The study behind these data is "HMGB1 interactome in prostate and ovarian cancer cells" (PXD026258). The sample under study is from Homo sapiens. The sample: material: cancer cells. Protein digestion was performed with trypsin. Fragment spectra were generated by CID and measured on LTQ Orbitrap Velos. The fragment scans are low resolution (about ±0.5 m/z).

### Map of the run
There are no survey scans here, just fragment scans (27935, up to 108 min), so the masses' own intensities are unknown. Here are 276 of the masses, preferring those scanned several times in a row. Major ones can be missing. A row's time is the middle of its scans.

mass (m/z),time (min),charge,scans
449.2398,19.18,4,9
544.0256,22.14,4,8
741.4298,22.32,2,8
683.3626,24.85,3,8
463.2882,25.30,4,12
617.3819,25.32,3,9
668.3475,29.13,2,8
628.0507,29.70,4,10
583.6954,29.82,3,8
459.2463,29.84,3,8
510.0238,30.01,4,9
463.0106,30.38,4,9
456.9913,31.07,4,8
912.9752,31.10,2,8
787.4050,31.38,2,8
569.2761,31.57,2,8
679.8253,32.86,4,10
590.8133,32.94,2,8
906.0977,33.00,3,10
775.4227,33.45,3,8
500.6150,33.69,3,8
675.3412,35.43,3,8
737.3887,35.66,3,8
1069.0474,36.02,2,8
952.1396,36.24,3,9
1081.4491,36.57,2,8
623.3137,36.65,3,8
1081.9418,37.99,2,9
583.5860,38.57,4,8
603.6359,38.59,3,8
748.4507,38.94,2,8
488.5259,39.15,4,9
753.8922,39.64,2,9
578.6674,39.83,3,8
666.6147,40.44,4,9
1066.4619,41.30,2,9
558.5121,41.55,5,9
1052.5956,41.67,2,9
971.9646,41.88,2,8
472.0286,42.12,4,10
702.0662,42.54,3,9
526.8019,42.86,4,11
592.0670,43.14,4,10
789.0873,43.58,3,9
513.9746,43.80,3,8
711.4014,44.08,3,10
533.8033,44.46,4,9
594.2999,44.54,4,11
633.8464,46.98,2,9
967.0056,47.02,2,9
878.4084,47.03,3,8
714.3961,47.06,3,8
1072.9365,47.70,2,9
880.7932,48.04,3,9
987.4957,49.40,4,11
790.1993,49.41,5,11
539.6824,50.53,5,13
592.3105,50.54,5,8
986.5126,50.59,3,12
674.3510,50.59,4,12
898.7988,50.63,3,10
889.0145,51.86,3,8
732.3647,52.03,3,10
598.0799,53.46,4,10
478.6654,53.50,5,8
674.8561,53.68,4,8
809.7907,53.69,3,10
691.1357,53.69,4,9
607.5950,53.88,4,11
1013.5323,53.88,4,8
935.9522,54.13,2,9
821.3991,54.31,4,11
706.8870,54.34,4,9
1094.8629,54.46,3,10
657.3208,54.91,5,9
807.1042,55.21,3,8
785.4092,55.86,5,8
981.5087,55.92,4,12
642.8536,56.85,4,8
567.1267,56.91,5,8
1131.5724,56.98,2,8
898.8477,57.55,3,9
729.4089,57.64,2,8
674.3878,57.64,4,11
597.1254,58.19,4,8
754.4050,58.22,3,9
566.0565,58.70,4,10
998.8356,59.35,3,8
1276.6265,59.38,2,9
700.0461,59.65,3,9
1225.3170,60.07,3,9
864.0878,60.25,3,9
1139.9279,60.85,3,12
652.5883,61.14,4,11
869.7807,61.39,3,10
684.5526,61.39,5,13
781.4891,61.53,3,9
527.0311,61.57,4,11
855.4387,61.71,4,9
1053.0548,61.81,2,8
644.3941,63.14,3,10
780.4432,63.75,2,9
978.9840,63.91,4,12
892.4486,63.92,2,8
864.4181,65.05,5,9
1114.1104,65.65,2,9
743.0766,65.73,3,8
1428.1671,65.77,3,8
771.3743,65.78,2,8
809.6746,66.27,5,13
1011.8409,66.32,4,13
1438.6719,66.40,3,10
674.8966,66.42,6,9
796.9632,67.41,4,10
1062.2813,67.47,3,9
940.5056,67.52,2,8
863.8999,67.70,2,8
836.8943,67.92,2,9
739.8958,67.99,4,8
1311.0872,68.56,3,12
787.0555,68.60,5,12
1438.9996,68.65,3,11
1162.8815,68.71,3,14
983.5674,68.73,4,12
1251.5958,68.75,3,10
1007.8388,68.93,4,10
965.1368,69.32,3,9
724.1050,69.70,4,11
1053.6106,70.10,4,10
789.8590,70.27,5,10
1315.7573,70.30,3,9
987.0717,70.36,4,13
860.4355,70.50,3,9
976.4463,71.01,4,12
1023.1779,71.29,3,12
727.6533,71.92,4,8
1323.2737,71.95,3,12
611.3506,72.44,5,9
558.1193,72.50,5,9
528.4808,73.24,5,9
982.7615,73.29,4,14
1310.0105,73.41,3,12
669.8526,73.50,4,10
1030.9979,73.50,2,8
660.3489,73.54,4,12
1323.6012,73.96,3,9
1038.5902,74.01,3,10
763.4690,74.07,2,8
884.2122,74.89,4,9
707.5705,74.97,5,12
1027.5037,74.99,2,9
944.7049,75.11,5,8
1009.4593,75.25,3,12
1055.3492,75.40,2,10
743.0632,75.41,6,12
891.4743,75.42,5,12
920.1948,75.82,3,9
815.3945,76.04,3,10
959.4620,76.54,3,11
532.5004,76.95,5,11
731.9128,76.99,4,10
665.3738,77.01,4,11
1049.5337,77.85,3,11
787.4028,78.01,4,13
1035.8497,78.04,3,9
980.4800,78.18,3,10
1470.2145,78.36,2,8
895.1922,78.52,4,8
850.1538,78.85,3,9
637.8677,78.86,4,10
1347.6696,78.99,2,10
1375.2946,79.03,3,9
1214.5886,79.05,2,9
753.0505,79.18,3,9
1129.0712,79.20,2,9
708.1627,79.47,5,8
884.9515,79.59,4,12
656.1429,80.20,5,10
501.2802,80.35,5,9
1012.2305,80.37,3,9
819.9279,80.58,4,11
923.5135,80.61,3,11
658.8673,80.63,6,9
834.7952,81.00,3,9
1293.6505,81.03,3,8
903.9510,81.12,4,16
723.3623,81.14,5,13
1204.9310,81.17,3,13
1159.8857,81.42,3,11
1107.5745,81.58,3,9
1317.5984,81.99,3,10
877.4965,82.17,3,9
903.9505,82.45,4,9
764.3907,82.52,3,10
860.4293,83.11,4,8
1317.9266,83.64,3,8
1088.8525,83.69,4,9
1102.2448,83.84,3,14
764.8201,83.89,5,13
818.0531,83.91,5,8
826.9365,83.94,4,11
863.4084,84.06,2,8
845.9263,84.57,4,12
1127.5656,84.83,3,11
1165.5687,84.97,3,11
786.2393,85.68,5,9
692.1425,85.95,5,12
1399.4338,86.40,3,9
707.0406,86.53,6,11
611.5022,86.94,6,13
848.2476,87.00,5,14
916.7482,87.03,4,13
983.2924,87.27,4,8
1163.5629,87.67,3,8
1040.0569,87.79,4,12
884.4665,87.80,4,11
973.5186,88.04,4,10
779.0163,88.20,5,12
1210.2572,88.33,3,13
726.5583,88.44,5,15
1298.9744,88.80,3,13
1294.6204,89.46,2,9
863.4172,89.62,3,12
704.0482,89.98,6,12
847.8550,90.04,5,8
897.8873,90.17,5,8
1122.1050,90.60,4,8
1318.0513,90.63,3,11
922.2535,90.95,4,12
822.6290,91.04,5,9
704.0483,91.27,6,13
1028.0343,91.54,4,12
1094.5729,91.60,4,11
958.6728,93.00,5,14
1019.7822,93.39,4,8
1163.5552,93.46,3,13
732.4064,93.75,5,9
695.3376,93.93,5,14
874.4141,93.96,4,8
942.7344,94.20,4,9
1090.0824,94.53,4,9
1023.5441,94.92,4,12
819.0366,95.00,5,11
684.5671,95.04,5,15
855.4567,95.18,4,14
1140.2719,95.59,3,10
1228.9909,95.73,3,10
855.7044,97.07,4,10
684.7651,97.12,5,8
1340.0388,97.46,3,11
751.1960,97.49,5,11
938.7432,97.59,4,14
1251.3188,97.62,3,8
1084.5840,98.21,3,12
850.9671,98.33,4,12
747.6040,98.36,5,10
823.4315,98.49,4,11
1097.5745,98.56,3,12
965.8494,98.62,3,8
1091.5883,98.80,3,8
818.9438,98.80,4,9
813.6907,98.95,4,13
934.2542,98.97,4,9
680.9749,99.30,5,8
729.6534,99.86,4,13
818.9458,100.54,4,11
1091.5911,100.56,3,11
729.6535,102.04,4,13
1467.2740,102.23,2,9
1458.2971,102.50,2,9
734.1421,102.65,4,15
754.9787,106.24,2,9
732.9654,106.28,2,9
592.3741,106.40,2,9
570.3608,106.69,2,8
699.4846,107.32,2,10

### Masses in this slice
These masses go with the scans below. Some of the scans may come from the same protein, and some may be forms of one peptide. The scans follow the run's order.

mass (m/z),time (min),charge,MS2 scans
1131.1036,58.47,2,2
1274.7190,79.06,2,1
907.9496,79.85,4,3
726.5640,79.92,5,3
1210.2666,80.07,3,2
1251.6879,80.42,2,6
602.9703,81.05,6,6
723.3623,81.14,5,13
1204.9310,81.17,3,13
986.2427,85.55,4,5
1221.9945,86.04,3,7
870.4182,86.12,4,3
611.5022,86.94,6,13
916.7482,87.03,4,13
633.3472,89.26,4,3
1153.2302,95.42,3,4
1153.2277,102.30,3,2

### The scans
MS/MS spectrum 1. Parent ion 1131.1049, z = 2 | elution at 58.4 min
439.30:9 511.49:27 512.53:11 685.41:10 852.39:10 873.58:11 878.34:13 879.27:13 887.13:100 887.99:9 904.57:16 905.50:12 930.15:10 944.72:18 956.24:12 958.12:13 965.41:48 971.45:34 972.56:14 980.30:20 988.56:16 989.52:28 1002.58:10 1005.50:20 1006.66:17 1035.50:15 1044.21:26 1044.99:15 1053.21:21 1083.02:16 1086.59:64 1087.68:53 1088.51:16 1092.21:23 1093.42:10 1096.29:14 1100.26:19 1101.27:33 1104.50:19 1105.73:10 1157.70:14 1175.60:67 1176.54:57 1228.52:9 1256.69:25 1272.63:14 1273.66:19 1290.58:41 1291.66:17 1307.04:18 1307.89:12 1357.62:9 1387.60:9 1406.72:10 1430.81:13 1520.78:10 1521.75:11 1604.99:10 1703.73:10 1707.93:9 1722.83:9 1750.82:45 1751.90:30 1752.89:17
Candidate sequences: {"VFLENVIRDAVTYTEHAKR": "99%"}
From: Histone H4 (H4C1, P62805)
What each peak is:
m/z 685.41: b6-NH3+
m/z 887.13: y15++
m/z 904.57: y7+
m/z 971.45: b8+
m/z 972.56: b8+ iso1
m/z 988.56: y8-NH3+
m/z 1005.50: y8+
m/z 1044.21: b18++
m/z 1086.59: b9+
m/z 1087.68: b9+ iso1
m/z 1104.50: y9+
m/z 1157.70: b10+
m/z 1175.60: y10+
m/z 1176.54: y10+ iso1
m/z 1256.69: b11+
m/z 1272.63: y11-H2O+
m/z 1290.58: y11+
m/z 1291.66: y11+ iso1
m/z 1357.62: b12+
m/z 1520.78: b13+
m/z 1521.75: b13+ iso1
m/z 1750.82: b15+
m/z 1751.90: b15+ iso1

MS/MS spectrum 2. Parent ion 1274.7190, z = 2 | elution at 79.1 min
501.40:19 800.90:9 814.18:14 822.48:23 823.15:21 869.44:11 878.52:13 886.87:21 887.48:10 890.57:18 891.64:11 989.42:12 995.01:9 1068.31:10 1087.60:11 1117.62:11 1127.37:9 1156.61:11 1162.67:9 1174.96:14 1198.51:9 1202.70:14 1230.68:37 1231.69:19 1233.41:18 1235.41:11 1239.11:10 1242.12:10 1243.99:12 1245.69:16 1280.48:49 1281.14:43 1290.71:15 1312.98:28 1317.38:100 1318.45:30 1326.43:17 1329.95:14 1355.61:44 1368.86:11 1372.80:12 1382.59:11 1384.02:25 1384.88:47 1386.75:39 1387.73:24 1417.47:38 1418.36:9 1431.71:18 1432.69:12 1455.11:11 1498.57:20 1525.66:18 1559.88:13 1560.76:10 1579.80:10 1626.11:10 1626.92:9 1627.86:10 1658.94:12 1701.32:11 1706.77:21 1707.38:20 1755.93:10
Candidate sequences: {"ISGLIYEETRGVLKVFLENVIR": "90%"}
From: Histone H4 (H4C1, P62805)
What each peak is:
m/z 501.40: y4+
m/z 822.48: y14++
m/z 886.87: y15++
m/z 887.48: b8-H2O+
m/z 890.57: y7+
m/z 891.64: y7+ iso1
m/z 989.42: y8+
m/z 1117.62: y9+
m/z 1162.67: b10+
m/z 1230.68: y10+
m/z 1231.69: y10+ iso1
m/z 1329.95: y11+
m/z 1368.86: y12-H2O+
m/z 1386.75: y12+
m/z 1387.73: y12+ iso1
m/z 1431.71: b13+
m/z 1432.69: b13+ iso1
m/z 1559.88: b14+
m/z 1560.76: b14+ iso1
m/z 1658.94: b15+
m/z 1755.93: y15-NH3+

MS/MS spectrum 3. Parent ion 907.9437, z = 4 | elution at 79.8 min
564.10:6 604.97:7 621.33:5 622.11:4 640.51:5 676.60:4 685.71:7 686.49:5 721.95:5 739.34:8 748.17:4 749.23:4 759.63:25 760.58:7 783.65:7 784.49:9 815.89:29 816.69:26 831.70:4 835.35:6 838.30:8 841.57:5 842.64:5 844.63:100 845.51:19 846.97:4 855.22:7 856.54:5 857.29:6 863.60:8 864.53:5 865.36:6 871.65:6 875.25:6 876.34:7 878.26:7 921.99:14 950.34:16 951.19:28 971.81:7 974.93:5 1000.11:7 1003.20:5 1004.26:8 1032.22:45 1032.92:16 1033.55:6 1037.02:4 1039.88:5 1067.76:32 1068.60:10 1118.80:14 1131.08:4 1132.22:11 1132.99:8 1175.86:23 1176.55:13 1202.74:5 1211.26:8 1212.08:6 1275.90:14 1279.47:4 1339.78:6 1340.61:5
Candidate sequences: {"FQSSAVM[+15.9949]ALQEASEAYLVGLFEDTNLCAIHAKR": "90%"}
From: Histone H3.2 (H3C15, Q71DI3)
What each peak is:
m/z 759.63: y13++
m/z 815.89: y14++
m/z 838.30: b8+
m/z 844.63: y15++
m/z 921.99: b17++
m/z 950.34: y17++
m/z 1032.22: y18++
m/z 1067.76: y19++
m/z 1118.80: y31+++
m/z 1132.22: y20++
m/z 1175.86: y21++
m/z 1211.26: y22++
m/z 1275.90: y23++
m/z 1279.47: b12+
m/z 1339.78: y24++

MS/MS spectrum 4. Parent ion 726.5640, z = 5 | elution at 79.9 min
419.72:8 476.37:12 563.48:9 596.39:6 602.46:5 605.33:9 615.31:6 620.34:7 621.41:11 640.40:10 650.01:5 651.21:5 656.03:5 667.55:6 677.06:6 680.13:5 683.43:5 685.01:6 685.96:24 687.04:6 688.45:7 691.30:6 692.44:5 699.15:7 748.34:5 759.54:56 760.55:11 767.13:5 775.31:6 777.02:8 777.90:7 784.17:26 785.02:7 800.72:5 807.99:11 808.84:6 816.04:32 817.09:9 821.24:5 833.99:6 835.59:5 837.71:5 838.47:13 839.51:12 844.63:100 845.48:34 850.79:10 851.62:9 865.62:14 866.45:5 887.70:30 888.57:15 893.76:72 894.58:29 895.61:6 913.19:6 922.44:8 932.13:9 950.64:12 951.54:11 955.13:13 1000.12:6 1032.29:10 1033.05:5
The same neutral mass as scan 3, at another charge and at about the same time. The peaks in common include scan 3's b8+, y13++, y14++, y15++, y17++ and y18++.
Candidate sequences: {"FQSSAVM[+15.9949]ALQEASEAYLVGLFEDTNLCAIHAKR": "90%"}
From: Histone H3.2 (H3C15, Q71DI3)
What each peak is:
m/z 620.34: b6+
m/z 621.41: y11++
m/z 685.96: y12++
m/z 759.54: y13++
m/z 784.17: y21+++ or b15++
m/z 807.99: y22+++
m/z 816.04: y14++
m/z 838.47: b8+
m/z 844.63: y15++
m/z 865.62: b16++
m/z 893.76: y24+++ or y16++
m/z 950.64: y17++
m/z 955.13: y26+++
m/z 1032.29: y18++

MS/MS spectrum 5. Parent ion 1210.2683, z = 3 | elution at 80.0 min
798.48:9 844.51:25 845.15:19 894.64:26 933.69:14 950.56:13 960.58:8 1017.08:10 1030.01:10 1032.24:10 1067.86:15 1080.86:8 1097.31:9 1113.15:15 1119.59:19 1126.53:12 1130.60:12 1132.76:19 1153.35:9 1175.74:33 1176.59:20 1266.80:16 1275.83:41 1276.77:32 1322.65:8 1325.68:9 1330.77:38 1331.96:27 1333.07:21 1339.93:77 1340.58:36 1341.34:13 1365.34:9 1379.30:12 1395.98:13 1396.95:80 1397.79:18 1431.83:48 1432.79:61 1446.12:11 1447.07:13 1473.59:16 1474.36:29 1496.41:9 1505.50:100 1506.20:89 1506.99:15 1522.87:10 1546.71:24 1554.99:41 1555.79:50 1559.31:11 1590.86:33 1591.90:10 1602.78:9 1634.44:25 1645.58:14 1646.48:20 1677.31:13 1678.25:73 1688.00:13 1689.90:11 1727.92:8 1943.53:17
Same neutral mass as scan 4, in a different charge state and at about the same time. The peaks in common include scan 4's y15++, y17++ and y18++.
Candidate sequences: {"FQSSAVM[+15.9949]ALQEASEAYLVGLFEDTNLCAIHAKR": "90%"}
From: Histone H3.2 (H3C15, Q71DI3)
What each peak is:
m/z 798.48: y7+
m/z 844.51: y15++
m/z 950.56: y17++
m/z 1032.24: y18++
m/z 1067.86: y19++
m/z 1126.53: y10+
m/z 1175.74: y21++
m/z 1266.80: y23-H2O++
m/z 1275.83: y23++
m/z 1339.93: y24++
m/z 1431.83: y26++
m/z 1496.41: y27-H2O++
m/z 1505.50: y27++
m/z 1554.99: y28++
m/z 1677.31: y31++
m/z 1688.00: y15+
m/z 1727.92: b32++

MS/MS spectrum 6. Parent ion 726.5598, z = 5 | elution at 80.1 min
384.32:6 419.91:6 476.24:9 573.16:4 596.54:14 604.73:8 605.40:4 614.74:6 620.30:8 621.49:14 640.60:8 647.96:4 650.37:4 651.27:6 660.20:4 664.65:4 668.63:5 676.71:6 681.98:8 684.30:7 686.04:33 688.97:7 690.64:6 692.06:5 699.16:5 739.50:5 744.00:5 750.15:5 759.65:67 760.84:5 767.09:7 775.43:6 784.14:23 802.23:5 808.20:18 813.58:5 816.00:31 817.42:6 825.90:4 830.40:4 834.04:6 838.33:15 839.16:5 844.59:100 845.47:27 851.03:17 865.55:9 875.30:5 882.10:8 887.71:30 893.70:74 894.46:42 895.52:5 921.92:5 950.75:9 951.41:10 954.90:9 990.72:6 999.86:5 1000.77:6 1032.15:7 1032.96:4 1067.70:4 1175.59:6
Same neutral mass as scan 3, in a different charge state and at about the same time. Recurring here: that scan's b17++, y13++, y14++, y15++, y17++, y18++, y19++ and y21++.
Candidate sequences: {"FQSSAVM[+15.9949]ALQEASEAYLVGLFEDTNLCAIHAKR": "90%"}
From: Histone H3.2 (H3C15, Q71DI3)
What each peak is:
m/z 476.24: b9++
m/z 596.54: y16+++
m/z 604.73: b11++
m/z 620.30: b6+
m/z 621.49: y11++
m/z 686.04: y12++
m/z 759.65: y13++
m/z 784.14: y21+++ or b15++
m/z 816.00: y14++
m/z 838.33: b8+
m/z 839.16: b8+ iso1
m/z 844.59: y15++
m/z 851.03: y23+++
m/z 865.55: b16++
m/z 893.70: y24+++ or y16++
m/z 921.92: b17++
m/z 950.75: y17++
m/z 951.41: b9+
m/z 954.90: y26+++
m/z 1032.15: y18++
m/z 1067.70: y19++
m/z 1175.59: y21++

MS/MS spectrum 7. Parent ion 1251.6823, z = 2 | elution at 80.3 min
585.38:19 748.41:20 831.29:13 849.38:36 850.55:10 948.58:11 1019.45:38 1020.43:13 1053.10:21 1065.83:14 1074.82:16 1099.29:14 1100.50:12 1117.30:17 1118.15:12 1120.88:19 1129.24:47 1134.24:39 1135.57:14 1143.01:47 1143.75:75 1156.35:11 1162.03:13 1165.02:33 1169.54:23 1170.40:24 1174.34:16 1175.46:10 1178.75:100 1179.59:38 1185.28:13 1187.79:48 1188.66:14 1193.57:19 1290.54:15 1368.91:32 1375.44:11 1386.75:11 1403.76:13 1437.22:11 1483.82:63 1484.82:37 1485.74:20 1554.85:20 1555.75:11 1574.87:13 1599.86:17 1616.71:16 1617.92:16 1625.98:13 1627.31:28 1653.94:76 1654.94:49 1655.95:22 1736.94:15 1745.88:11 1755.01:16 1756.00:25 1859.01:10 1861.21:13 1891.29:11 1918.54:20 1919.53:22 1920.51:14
Candidate sequences: {"GVLKVFLENVIRDAVTYTEHAK": "99%"}
From: Histone H4 (H4C1, P62805)
What each peak is:
m/z 585.38: y5+
m/z 748.41: y6+
m/z 831.29: y7-H2O+
m/z 849.38: y7+
m/z 850.55: y7+ iso1
m/z 948.58: y8+
m/z 1019.45: y9+
m/z 1020.43: y9+ iso1
m/z 1053.10: y18++
m/z 1117.30: y19++
m/z 1143.01: b20++
m/z 1178.75: b21++
m/z 1290.54: y11+
m/z 1368.91: b12+
m/z 1403.76: y12+
m/z 1483.82: b13+
m/z 1484.82: b13+ iso1
m/z 1554.85: b14+
m/z 1555.75: b14+ iso1
m/z 1616.71: y14+
m/z 1625.98: a15+
m/z 1653.94: b15+
m/z 1654.94: b15+ iso1
m/z 1736.94: b16-H2O+
m/z 1745.88: y15+
m/z 1755.01: b16+
m/z 1859.01: y16+

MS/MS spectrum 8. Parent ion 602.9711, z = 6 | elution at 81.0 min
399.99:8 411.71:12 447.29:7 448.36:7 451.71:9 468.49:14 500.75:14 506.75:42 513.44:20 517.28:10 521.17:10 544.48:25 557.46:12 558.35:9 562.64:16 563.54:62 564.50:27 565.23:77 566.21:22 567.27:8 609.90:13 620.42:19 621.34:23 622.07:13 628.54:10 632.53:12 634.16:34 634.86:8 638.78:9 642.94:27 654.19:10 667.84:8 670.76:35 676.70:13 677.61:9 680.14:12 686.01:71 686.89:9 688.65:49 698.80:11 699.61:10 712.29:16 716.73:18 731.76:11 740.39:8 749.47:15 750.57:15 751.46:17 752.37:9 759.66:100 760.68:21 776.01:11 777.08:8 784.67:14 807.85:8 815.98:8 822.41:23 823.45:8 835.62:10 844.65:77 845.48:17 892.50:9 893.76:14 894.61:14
Compared with scan 3, this peptide measures about 15.96 Da lighter. Shared peaks include that scan's y13++ and y15++. Shifted by that mass: scan 3's b8+ to 822.41.
Candidate sequences: {"FQSSAVMALQEASEAYLVGLFEDTNLCAIHAKR": "90%"}
From: Histone H3.2 (H3C15, Q71DI3)
What each peak is:
m/z 620.42: b6+
m/z 634.16: y17+++
m/z 686.01: y12++
m/z 688.65: y18+++
m/z 751.46: b7+
m/z 752.37: b7+ iso1
m/z 759.66: y13++
m/z 822.41: b8+
m/z 823.45: b8+ iso1
m/z 844.65: y15++

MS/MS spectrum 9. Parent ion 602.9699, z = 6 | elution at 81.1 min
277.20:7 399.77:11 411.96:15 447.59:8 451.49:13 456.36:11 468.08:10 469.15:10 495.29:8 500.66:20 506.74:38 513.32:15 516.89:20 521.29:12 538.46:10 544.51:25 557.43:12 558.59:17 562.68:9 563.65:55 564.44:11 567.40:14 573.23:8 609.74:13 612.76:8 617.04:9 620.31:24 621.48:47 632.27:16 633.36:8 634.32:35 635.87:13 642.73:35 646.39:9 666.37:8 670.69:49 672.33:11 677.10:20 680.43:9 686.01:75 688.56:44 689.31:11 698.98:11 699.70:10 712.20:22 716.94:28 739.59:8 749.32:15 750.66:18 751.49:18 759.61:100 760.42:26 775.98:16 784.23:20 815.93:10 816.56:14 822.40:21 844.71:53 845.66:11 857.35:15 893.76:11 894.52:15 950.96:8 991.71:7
The same precursor as scan 8 and at about the same time. Recurring here: scan 8's b6+, b7+, b8+, y12++, y13++, y15++, y17+++ and y18+++.
Candidate sequences: {"FQSSAVMALQEASEAYLVGLFEDTNLCAIHAKR": "90%"}
From: Histone H3.2 (H3C15, Q71DI3)
What each peak is:
m/z 521.29: b5+
m/z 620.31: b6+
m/z 621.48: y11++
m/z 634.32: y17+++
m/z 686.01: y12++
m/z 688.56: y18+++
m/z 751.49: b7+
m/z 759.61: y13++
m/z 822.40: b8+
m/z 844.71: y15++
m/z 857.35: b16++

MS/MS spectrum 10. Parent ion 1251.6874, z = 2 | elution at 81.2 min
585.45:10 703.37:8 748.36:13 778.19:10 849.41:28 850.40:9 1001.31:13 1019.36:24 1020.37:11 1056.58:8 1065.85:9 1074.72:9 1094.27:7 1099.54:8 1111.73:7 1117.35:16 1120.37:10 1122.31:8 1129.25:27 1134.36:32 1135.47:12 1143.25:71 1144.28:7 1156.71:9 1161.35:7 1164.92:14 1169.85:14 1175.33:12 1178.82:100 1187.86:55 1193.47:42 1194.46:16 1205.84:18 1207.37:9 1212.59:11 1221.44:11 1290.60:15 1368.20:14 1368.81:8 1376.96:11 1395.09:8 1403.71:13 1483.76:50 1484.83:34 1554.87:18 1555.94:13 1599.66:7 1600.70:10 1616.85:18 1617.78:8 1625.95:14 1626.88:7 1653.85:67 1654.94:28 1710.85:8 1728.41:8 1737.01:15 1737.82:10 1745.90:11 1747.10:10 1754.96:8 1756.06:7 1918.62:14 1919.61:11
The same precursor as scan 7. The peaks in common include scan 7's y5+, y6+, y7+, y9+, y11+, y12+, y14+ and y15+.
Candidate sequences: {"GVLKVFLENVIRDAVTYTEHAK": "99%"}
From: Histone H4 (H4C1, P62805)
What each peak is:
m/z 585.45: y5+
m/z 748.36: y6+
m/z 849.41: y7+
m/z 850.40: y7+ iso1
m/z 1019.36: y9+
m/z 1020.37: y9+ iso1
m/z 1074.72: b19++
m/z 1099.54: b10+
m/z 1117.35: y10-NH3+ or y19++
m/z 1134.36: y10+
m/z 1135.47: y10+ iso1
m/z 1143.25: b20++
m/z 1178.82: b21++
m/z 1212.59: b11+
m/z 1290.60: y11+
m/z 1368.81: b12+
m/z 1403.71: y12+
m/z 1483.76: b13+
m/z 1484.83: b13+ iso1
m/z 1554.87: b14+
m/z 1555.94: b14+ iso1
m/z 1599.66: y14-NH3+
m/z 1616.85: y14+
m/z 1617.78: y14+ iso1
m/z 1625.95: a15+
m/z 1653.85: b15+
m/z 1654.94: b15+ iso1
m/z 1737.01: b16-H2O+
m/z 1737.82: b16-H2O+ iso1
m/z 1745.90: y15+
m/z 1754.96: b16+
m/z 1756.06: b16+ iso1

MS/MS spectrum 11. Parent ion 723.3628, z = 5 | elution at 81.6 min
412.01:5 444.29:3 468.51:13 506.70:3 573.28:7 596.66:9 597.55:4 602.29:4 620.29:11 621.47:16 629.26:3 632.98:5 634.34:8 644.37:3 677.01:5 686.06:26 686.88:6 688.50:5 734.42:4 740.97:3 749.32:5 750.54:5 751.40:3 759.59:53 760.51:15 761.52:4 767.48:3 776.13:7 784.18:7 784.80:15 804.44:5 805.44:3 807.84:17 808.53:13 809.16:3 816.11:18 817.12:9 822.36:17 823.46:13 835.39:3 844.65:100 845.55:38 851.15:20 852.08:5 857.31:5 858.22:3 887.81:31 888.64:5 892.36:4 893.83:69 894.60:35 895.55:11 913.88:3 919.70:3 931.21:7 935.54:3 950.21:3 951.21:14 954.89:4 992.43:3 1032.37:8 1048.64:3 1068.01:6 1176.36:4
Same neutral mass as scan 9, at another charge. The peaks in common include scan 9's b6+, b8+, y11++, y12++, y13++, y15++ and y17+++.
Candidate sequences: {"FQSSAVMALQEASEAYLVGLFEDTNLCAIHAKR": "90%"}
From: Histone H3.2 (H3C15, Q71DI3)
What each peak is:
m/z 468.51: b9++
m/z 596.66: y16+++ or b11++
m/z 602.29: b6-H2O+
m/z 620.29: b6+
m/z 621.47: y11++
m/z 634.34: y17+++
m/z 686.06: y12++
m/z 759.59: y13++
m/z 804.44: b8-H2O+
m/z 807.84: y22+++
m/z 816.11: y14++
m/z 822.36: b8+
m/z 844.65: y15++
m/z 851.15: y23+++
m/z 893.83: y16++ or y24+++
m/z 935.54: b9+

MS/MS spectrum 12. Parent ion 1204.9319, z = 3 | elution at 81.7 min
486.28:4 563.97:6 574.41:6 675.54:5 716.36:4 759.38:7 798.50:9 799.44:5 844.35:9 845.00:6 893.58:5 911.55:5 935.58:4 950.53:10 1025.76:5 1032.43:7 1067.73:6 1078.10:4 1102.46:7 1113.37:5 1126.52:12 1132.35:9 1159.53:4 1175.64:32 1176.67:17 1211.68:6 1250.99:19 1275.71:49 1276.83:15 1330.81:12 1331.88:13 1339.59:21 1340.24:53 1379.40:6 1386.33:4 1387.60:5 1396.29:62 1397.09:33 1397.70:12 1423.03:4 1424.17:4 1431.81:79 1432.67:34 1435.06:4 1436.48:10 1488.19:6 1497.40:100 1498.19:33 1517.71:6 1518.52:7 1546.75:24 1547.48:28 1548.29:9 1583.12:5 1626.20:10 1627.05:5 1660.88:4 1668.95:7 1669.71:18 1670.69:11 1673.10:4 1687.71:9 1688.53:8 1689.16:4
The same neutral mass as scan 11, in a different charge state and at about the same time. Shared peaks include scan 11's b9+, y13++ and y15++.
Candidate sequences: {"FQSSAVMALQEASEAYLVGLFEDTNLCAIHAKR": "90%"}
From: Histone H3.2 (H3C15, Q71DI3)
What each peak is:
m/z 563.97: y10++
m/z 759.38: y13++
m/z 798.50: y7+
m/z 799.44: y7+ iso1
m/z 844.35: y15++
m/z 911.55: y8+
m/z 935.58: b9+
m/z 950.53: y17++
m/z 1067.73: y19++
m/z 1126.52: y10+
m/z 1132.35: y20++
m/z 1175.64: y21++
m/z 1275.71: y23++
m/z 1330.81: y24-H2O++
m/z 1339.59: y24++
m/z 1396.29: y25++
m/z 1431.81: y26++
m/z 1488.19: y27-H2O++
m/z 1497.40: y27++
m/z 1517.71: y13+
m/z 1518.52: y13+ iso1
m/z 1546.75: y28++
m/z 1626.20: y30++
m/z 1669.71: y31++ or y15-H2O+
m/z 1687.71: y15+
m/z 1688.53: y15+ iso1

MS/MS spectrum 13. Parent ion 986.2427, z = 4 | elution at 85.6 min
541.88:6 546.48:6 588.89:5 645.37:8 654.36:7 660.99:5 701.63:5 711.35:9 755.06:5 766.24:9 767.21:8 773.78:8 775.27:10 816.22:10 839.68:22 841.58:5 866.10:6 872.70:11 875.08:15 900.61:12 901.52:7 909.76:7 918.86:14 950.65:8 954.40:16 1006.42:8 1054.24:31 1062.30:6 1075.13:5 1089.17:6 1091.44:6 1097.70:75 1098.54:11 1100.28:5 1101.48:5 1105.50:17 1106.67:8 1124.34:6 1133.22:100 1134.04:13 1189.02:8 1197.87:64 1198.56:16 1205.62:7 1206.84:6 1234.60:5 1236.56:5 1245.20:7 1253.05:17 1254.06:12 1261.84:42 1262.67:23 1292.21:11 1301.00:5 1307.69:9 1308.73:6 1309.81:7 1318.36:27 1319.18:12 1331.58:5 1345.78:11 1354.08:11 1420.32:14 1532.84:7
Candidate sequences: {"TDLRFQSSAVMALQEASEAYLVGLFEDTNLCAIHAK": "90%"}
From: Histone H3.2 (H3C15, Q71DI3)
What each peak is:
m/z 711.35: b13++
m/z 775.27: b14++
m/z 816.22: y15++
m/z 839.68: b15++
m/z 841.58: y23+++
m/z 872.70: y16++
m/z 875.08: b16++
m/z 918.86: b17++
m/z 1006.42: b9+
m/z 1054.24: y19++
m/z 1097.70: y20++
m/z 1100.28: b20++
m/z 1105.50: b10+
m/z 1106.67: b10+ iso1
m/z 1133.22: y21++
m/z 1197.87: y22++
m/z 1234.60: b23++
m/z 1236.56: b11+
m/z 1261.84: y23++
m/z 1307.69: b12+
m/z 1308.73: b12+ iso1
m/z 1318.36: y24++
m/z 1354.08: y25++
m/z 1420.32: b26-H2O++

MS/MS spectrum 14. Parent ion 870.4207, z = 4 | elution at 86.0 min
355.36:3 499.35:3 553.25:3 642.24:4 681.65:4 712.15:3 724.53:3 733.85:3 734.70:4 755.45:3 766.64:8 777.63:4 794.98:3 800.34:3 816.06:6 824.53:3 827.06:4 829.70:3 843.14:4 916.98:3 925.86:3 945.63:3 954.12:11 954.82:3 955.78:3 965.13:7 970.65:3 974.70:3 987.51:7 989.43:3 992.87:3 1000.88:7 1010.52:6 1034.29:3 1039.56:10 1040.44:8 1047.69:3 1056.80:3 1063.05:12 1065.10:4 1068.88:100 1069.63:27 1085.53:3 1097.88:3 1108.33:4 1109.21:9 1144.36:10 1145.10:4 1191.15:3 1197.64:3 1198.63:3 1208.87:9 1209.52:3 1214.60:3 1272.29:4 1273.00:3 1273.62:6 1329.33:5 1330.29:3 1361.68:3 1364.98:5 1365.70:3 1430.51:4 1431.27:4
Candidate sequences: unassigned

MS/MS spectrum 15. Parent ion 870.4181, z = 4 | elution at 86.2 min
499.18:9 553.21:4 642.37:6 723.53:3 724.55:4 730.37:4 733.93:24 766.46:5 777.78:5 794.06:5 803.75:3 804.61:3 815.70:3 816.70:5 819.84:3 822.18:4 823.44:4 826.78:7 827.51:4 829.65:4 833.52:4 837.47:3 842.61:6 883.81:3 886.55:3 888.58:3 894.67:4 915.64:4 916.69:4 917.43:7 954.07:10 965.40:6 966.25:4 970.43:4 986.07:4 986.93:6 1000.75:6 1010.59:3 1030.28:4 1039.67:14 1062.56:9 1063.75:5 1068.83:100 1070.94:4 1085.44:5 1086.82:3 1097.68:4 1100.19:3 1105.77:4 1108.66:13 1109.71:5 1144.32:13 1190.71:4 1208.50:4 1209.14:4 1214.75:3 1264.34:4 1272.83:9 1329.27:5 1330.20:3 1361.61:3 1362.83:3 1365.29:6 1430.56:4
Candidate sequences: no reliable match

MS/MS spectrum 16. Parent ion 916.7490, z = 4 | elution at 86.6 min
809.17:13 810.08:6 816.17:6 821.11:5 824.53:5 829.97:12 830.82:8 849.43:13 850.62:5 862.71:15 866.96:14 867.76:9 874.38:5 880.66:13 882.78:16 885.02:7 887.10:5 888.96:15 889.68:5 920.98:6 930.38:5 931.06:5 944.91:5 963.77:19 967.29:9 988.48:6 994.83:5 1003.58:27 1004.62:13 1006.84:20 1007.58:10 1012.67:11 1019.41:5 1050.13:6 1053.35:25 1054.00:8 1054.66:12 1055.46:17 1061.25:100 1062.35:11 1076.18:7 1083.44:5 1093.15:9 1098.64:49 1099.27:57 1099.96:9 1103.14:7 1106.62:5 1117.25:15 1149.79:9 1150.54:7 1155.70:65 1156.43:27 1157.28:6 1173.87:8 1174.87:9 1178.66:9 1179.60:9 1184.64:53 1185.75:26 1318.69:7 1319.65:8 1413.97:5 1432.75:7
Relative to scan 7, this peptide measures about 1161.62 Da heavier. Recurring here: scan 7's y7+, y9+, y18++ and y19++.
Candidate sequences: {"ISGLIYEETRGVLKVFLENVIRDAVTYTEHAK": "99%"}
From: Histone H4 (H4C1, P62805)
What each peak is:
m/z 809.17: y14++
m/z 829.97: b15++
m/z 849.43: y7+
m/z 850.62: y7+ iso1
m/z 882.78: b23+++
m/z 963.77: y25+++
m/z 988.48: b9-H2O+
m/z 1003.58: y17++
m/z 1019.41: y9+
m/z 1053.35: y18++
m/z 1061.25: b28+++ or y27+++
m/z 1098.64: y28+++
m/z 1117.25: y19++
m/z 1155.70: y30+++
m/z 1173.87: y20++
m/z 1184.64: y31+++
m/z 1318.69: b12+

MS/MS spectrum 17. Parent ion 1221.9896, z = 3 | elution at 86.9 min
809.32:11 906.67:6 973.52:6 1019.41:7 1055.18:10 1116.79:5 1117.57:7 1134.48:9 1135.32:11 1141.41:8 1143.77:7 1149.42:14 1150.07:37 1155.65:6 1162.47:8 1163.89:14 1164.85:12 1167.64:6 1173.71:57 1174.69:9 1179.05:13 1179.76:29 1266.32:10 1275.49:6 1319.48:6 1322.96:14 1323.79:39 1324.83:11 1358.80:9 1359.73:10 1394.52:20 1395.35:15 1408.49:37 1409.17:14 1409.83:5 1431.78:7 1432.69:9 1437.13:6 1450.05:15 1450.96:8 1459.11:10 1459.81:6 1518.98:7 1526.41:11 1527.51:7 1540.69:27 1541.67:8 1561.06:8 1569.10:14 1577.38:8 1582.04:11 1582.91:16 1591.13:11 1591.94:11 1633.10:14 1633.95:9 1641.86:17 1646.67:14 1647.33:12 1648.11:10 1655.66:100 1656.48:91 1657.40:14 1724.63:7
Against scan 10, the neutral mass is about 1161.59 Da heavier. Recurring here: scan 10's y9+ and y10+. Shifted by that mass, divided by the ion's charge: scan 10's b19++ to 1655.66 (b29++ here).
Candidate sequences: {"ISGLIYEETRGVLKVFLENVIRDAVTYTEHAK": "90%"}
From: Histone H4 (H4C1, P62805)
What each peak is:
m/z 1019.41: y9+
m/z 1134.48: y10+
m/z 1150.07: b30+++
m/z 1162.47: b10+
m/z 1173.71: y20++
m/z 1358.80: b24++
m/z 1408.49: b25++
m/z 1431.78: b13+
m/z 1450.05: b26-H2O++
m/z 1459.11: b26++
m/z 1540.69: b27++
m/z 1582.04: b28-H2O++ or y27-H2O++
m/z 1591.13: y27++ or b28++
m/z 1641.86: b15-NH3+
m/z 1647.33: y28++
m/z 1655.66: b29++

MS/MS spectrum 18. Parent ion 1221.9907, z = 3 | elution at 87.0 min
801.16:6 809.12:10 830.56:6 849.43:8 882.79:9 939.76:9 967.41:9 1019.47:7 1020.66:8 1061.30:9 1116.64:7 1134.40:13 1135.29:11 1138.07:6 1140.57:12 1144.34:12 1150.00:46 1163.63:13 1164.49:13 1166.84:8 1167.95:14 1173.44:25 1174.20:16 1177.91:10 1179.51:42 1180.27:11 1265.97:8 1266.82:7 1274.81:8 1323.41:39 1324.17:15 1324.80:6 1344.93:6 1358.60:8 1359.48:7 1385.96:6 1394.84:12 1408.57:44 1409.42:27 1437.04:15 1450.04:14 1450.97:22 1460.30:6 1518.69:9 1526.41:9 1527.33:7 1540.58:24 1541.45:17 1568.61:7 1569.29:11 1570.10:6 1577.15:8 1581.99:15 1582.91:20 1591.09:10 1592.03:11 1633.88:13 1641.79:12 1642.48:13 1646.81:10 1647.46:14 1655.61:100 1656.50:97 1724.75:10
The same precursor as scan 17 and at about the same time. Shared peaks include that scan's b25++, b27++, b29++, b30+++, y9+, y10+ and y28++.
Candidate sequences: {"ISGLIYEETRGVLKVFLENVIRDAVTYTEHAK": "90%"}
From: Histone H4 (H4C1, P62805)
What each peak is:
m/z 809.12: y14++
m/z 849.43: y7+
m/z 882.79: b23+++
m/z 1019.47: y9+
m/z 1061.30: b28+++ or y27+++
m/z 1116.64: y10-H2O+
m/z 1134.40: y10+
m/z 1135.29: y10+ iso1
m/z 1150.00: b30+++
m/z 1173.44: b31+++ or y20++
m/z 1265.97: b22++
m/z 1323.41: b23++
m/z 1408.57: b25++
m/z 1450.04: b26-H2O++
m/z 1540.58: b27++
m/z 1581.99: b28-H2O++ or y27-H2O++
m/z 1591.09: y27++ or b28++
m/z 1647.46: y28++
m/z 1655.61: b29++

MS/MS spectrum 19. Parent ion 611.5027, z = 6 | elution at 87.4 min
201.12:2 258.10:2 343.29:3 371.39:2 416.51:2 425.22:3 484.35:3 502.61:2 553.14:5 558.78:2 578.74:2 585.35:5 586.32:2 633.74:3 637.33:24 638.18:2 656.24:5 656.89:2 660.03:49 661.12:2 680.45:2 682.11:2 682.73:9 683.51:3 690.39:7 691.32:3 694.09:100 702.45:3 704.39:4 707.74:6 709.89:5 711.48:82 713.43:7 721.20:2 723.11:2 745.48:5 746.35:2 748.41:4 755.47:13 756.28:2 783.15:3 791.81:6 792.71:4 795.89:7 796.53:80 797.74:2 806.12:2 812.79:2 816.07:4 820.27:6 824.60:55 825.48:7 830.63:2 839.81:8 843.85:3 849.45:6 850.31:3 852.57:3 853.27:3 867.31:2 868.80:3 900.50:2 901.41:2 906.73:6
Compared with scan 10, this peptide measures about 1161.61 Da heavier. Recurring here: scan 10's y5+, y6+ and y7+.
Candidate sequences: {"ISGLIYEETRGVLKVFLENVIRDAVTYTEHAK": "90%"}
From: Histone H4 (H4C1, P62805)
What each peak is:
m/z 585.35: y5+
m/z 586.32: y5+ iso1
m/z 660.03: b12++
m/z 748.41: y6+
m/z 849.45: y7+
m/z 850.31: y7+ iso1

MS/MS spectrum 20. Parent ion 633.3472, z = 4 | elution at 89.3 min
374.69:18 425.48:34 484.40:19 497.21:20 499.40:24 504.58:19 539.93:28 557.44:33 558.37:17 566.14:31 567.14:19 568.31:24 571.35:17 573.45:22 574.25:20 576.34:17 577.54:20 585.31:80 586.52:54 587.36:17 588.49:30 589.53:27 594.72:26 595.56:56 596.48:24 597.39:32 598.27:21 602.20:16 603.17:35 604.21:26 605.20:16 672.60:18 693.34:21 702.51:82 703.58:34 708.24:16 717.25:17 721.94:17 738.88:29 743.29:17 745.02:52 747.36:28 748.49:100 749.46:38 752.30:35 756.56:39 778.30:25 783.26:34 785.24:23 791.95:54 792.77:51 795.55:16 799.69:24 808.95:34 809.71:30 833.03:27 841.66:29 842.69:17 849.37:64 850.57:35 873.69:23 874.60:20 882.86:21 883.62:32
Against scan 10, the neutral mass is about 28.00 Da heavier. Recurring here: that scan's y5+, y6+ and y7+.
Candidate sequences: {"[Formyl]-GVLKVFLENVIRDAVTYTEHAK": "65%"}
From: Histone H4 (H4C1, P62805), if the peptide is right
What each peak is:
m/z 484.40: y4+
m/z 585.31: y5+
m/z 702.51: y12++ or y18+++
m/z 748.49: y6+
m/z 749.46: y6+ iso1
m/z 752.30: y13++
m/z 756.56: b13++
m/z 791.95: b14++
m/z 808.95: y14++
m/z 841.66: b15++
m/z 849.37: y7+
m/z 873.69: y15++

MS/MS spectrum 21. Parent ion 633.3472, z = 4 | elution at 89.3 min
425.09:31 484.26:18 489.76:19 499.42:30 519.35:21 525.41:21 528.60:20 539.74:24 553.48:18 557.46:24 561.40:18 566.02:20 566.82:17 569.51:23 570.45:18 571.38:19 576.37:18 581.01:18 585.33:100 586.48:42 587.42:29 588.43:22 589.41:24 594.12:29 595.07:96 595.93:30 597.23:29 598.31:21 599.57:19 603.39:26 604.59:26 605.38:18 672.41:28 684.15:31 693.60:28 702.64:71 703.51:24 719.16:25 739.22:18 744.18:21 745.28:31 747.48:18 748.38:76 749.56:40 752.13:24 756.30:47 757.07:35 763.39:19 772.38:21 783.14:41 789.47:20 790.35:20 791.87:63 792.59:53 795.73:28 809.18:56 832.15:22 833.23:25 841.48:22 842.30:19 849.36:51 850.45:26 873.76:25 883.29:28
Relative to scan 10, this peptide measures about 28.00 Da heavier. Recurring here: that scan's y5+, y6+ and y7+.
Candidate sequences: {"[Formyl]-GVLKVFLENVIRDAVTYTEHAK": "75%"}
From: Histone H4 (H4C1, P62805), if the peptide is right
What each peak is:
m/z 484.26: y4+
m/z 525.41: b5+
m/z 585.33: y5+
m/z 586.48: y5+ iso1
m/z 672.41: b6+
m/z 702.64: y12++ or y18+++
m/z 745.28: y19+++
m/z 748.38: y6+
m/z 749.56: y6+ iso1
m/z 752.13: y13++
m/z 756.30: b13++
m/z 783.14: y20+++ or b14-H2O++
m/z 791.87: b14++
m/z 809.18: y14++
m/z 841.48: b15++
m/z 849.36: y7+
m/z 850.45: y7+ iso1
m/z 873.76: y15++

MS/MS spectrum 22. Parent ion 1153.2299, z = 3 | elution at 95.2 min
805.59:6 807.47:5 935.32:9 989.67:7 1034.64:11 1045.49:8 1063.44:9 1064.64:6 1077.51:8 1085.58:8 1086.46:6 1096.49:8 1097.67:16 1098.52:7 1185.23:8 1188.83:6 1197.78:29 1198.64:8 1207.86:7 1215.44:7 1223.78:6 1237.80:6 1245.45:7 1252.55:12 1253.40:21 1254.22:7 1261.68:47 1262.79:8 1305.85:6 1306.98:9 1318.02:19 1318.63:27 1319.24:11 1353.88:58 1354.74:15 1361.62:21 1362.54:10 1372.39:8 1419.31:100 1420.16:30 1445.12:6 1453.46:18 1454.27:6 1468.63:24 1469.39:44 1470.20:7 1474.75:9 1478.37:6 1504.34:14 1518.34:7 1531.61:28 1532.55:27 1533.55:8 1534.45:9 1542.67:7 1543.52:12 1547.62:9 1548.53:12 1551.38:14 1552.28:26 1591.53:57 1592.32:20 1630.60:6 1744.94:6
Candidate sequences: {"FQSSAVMALQEASEAYLVGLFEDTNLCAIHAK picked at isotope +1": "90%"}
From: Histone H3.2 (H3C15, Q71DI3)
What each peak is:
m/z 935.32: b9+
m/z 989.67: y18++
m/z 1063.44: b10+
m/z 1064.64: b10+ iso1
m/z 1085.58: y10+
m/z 1086.46: y10+ iso1
m/z 1097.67: y20++
m/z 1197.78: y22++
m/z 1261.68: y23++
m/z 1318.63: y24++
m/z 1353.88: y25++
m/z 1361.62: y12+
m/z 1362.54: y12+ iso1
m/z 1419.31: y26++
m/z 1468.63: y27++
m/z 1474.75: y13+
m/z 1504.34: y28++
m/z 1531.61: y14+
m/z 1532.55: y14+ iso1
m/z 1547.62: y29++
m/z 1591.53: y30++

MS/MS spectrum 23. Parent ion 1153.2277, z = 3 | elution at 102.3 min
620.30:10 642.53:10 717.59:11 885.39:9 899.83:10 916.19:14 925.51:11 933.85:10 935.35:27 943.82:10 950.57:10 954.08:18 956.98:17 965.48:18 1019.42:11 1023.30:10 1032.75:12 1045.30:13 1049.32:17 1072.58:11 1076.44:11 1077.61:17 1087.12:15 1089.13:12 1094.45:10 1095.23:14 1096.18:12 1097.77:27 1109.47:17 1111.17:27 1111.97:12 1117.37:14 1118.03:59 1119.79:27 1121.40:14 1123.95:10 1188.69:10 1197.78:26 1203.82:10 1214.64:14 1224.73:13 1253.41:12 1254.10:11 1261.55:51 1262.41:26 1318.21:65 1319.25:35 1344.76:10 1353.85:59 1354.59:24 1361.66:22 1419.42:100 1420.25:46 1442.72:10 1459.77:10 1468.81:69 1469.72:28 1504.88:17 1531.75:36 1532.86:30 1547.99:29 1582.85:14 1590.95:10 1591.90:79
Candidate sequences: {"FQSSAVMALQEASEAYLVGLFEDTNLCAIHAK picked at isotope +1": "80%", "FQSSAVMALQ[+0.9840]EASEAYLVGLFEDTNLCAIHAK": "5%"}
From: Histone H3.2 (H3C15, Q71DI3)
What each peak is (first sequence):
m/z 620.30: b6+
m/z 935.35: b9+
m/z 954.08: y17++
m/z 1097.77: y20++
m/z 1197.78: y22++
m/z 1214.64: y11+
m/z 1261.55: y23++
m/z 1318.21: y24++
m/z 1353.85: y25++
m/z 1361.66: y12+
m/z 1419.42: y26++
m/z 1459.77: b27++ or y27-H2O++
m/z 1468.81: y27++
m/z 1531.75: y14+
m/z 1532.86: y14+ iso1
m/z 1547.99: y29++

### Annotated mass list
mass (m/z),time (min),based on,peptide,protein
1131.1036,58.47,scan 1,VFLENVIRDAVTYTEHAKR,H4C1
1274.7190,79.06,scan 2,ISGLIYEETRGVLKVFLENVIR,H4C1
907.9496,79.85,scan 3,FQSSAVM[+15.9949]ALQEASEAYLVGLFEDTNLCAIHAKR,H3C15
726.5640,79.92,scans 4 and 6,FQSSAVM[+15.9949]ALQEASEAYLVGLFEDTNLCAIHAKR,H3C15
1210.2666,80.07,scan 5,FQSSAVM[+15.9949]ALQEASEAYLVGLFEDTNLCAIHAKR,H3C15
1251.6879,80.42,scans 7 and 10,GVLKVFLENVIRDAVTYTEHAK,H4C1
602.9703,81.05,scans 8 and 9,FQSSAVMALQEASEAYLVGLFEDTNLCAIHAKR,H3C15
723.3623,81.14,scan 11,FQSSAVMALQEASEAYLVGLFEDTNLCAIHAKR,H3C15
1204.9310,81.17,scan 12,FQSSAVMALQEASEAYLVGLFEDTNLCAIHAKR,H3C15
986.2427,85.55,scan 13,TDLRFQSSAVMALQEASEAYLVGLFEDTNLCAIHAK,H3C15
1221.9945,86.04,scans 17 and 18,ISGLIYEETRGVLKVFLENVIRDAVTYTEHAK,H4C1
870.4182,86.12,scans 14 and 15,unlabelled,-
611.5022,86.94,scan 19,ISGLIYEETRGVLKVFLENVIRDAVTYTEHAK,H4C1
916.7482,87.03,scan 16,ISGLIYEETRGVLKVFLENVIRDAVTYTEHAK,H4C1
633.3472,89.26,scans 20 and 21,[Formyl]-GVLKVFLENVIRDAVTYTEHAK (uncertain),"H4C1, if the peptide is right"
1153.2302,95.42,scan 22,FQSSAVMALQEASEAYLVGLFEDTNLCAIHAK picked at isotope +1,H3C15
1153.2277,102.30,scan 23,FQSSAVMALQEASEAYLVGLFEDTNLCAIHAK picked at isotope +1 (uncertain),H3C15

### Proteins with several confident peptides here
- Scans 1, 2, 7, 10, 16, 17, 18 and 19: 4 peptides of Histone H4 (H4C1, P62805). These scans cover residues 47-79 of its 103 residues. Scans 20 and 21 may belong here too.
- Scans 3, 4, 5, 6, 8, 9, 11, 12, 13, 22 and 23: 3 peptides of Histone H3.2 (H3C15, Q71DI3). These scans cover residues 81-117 of its 136 residues.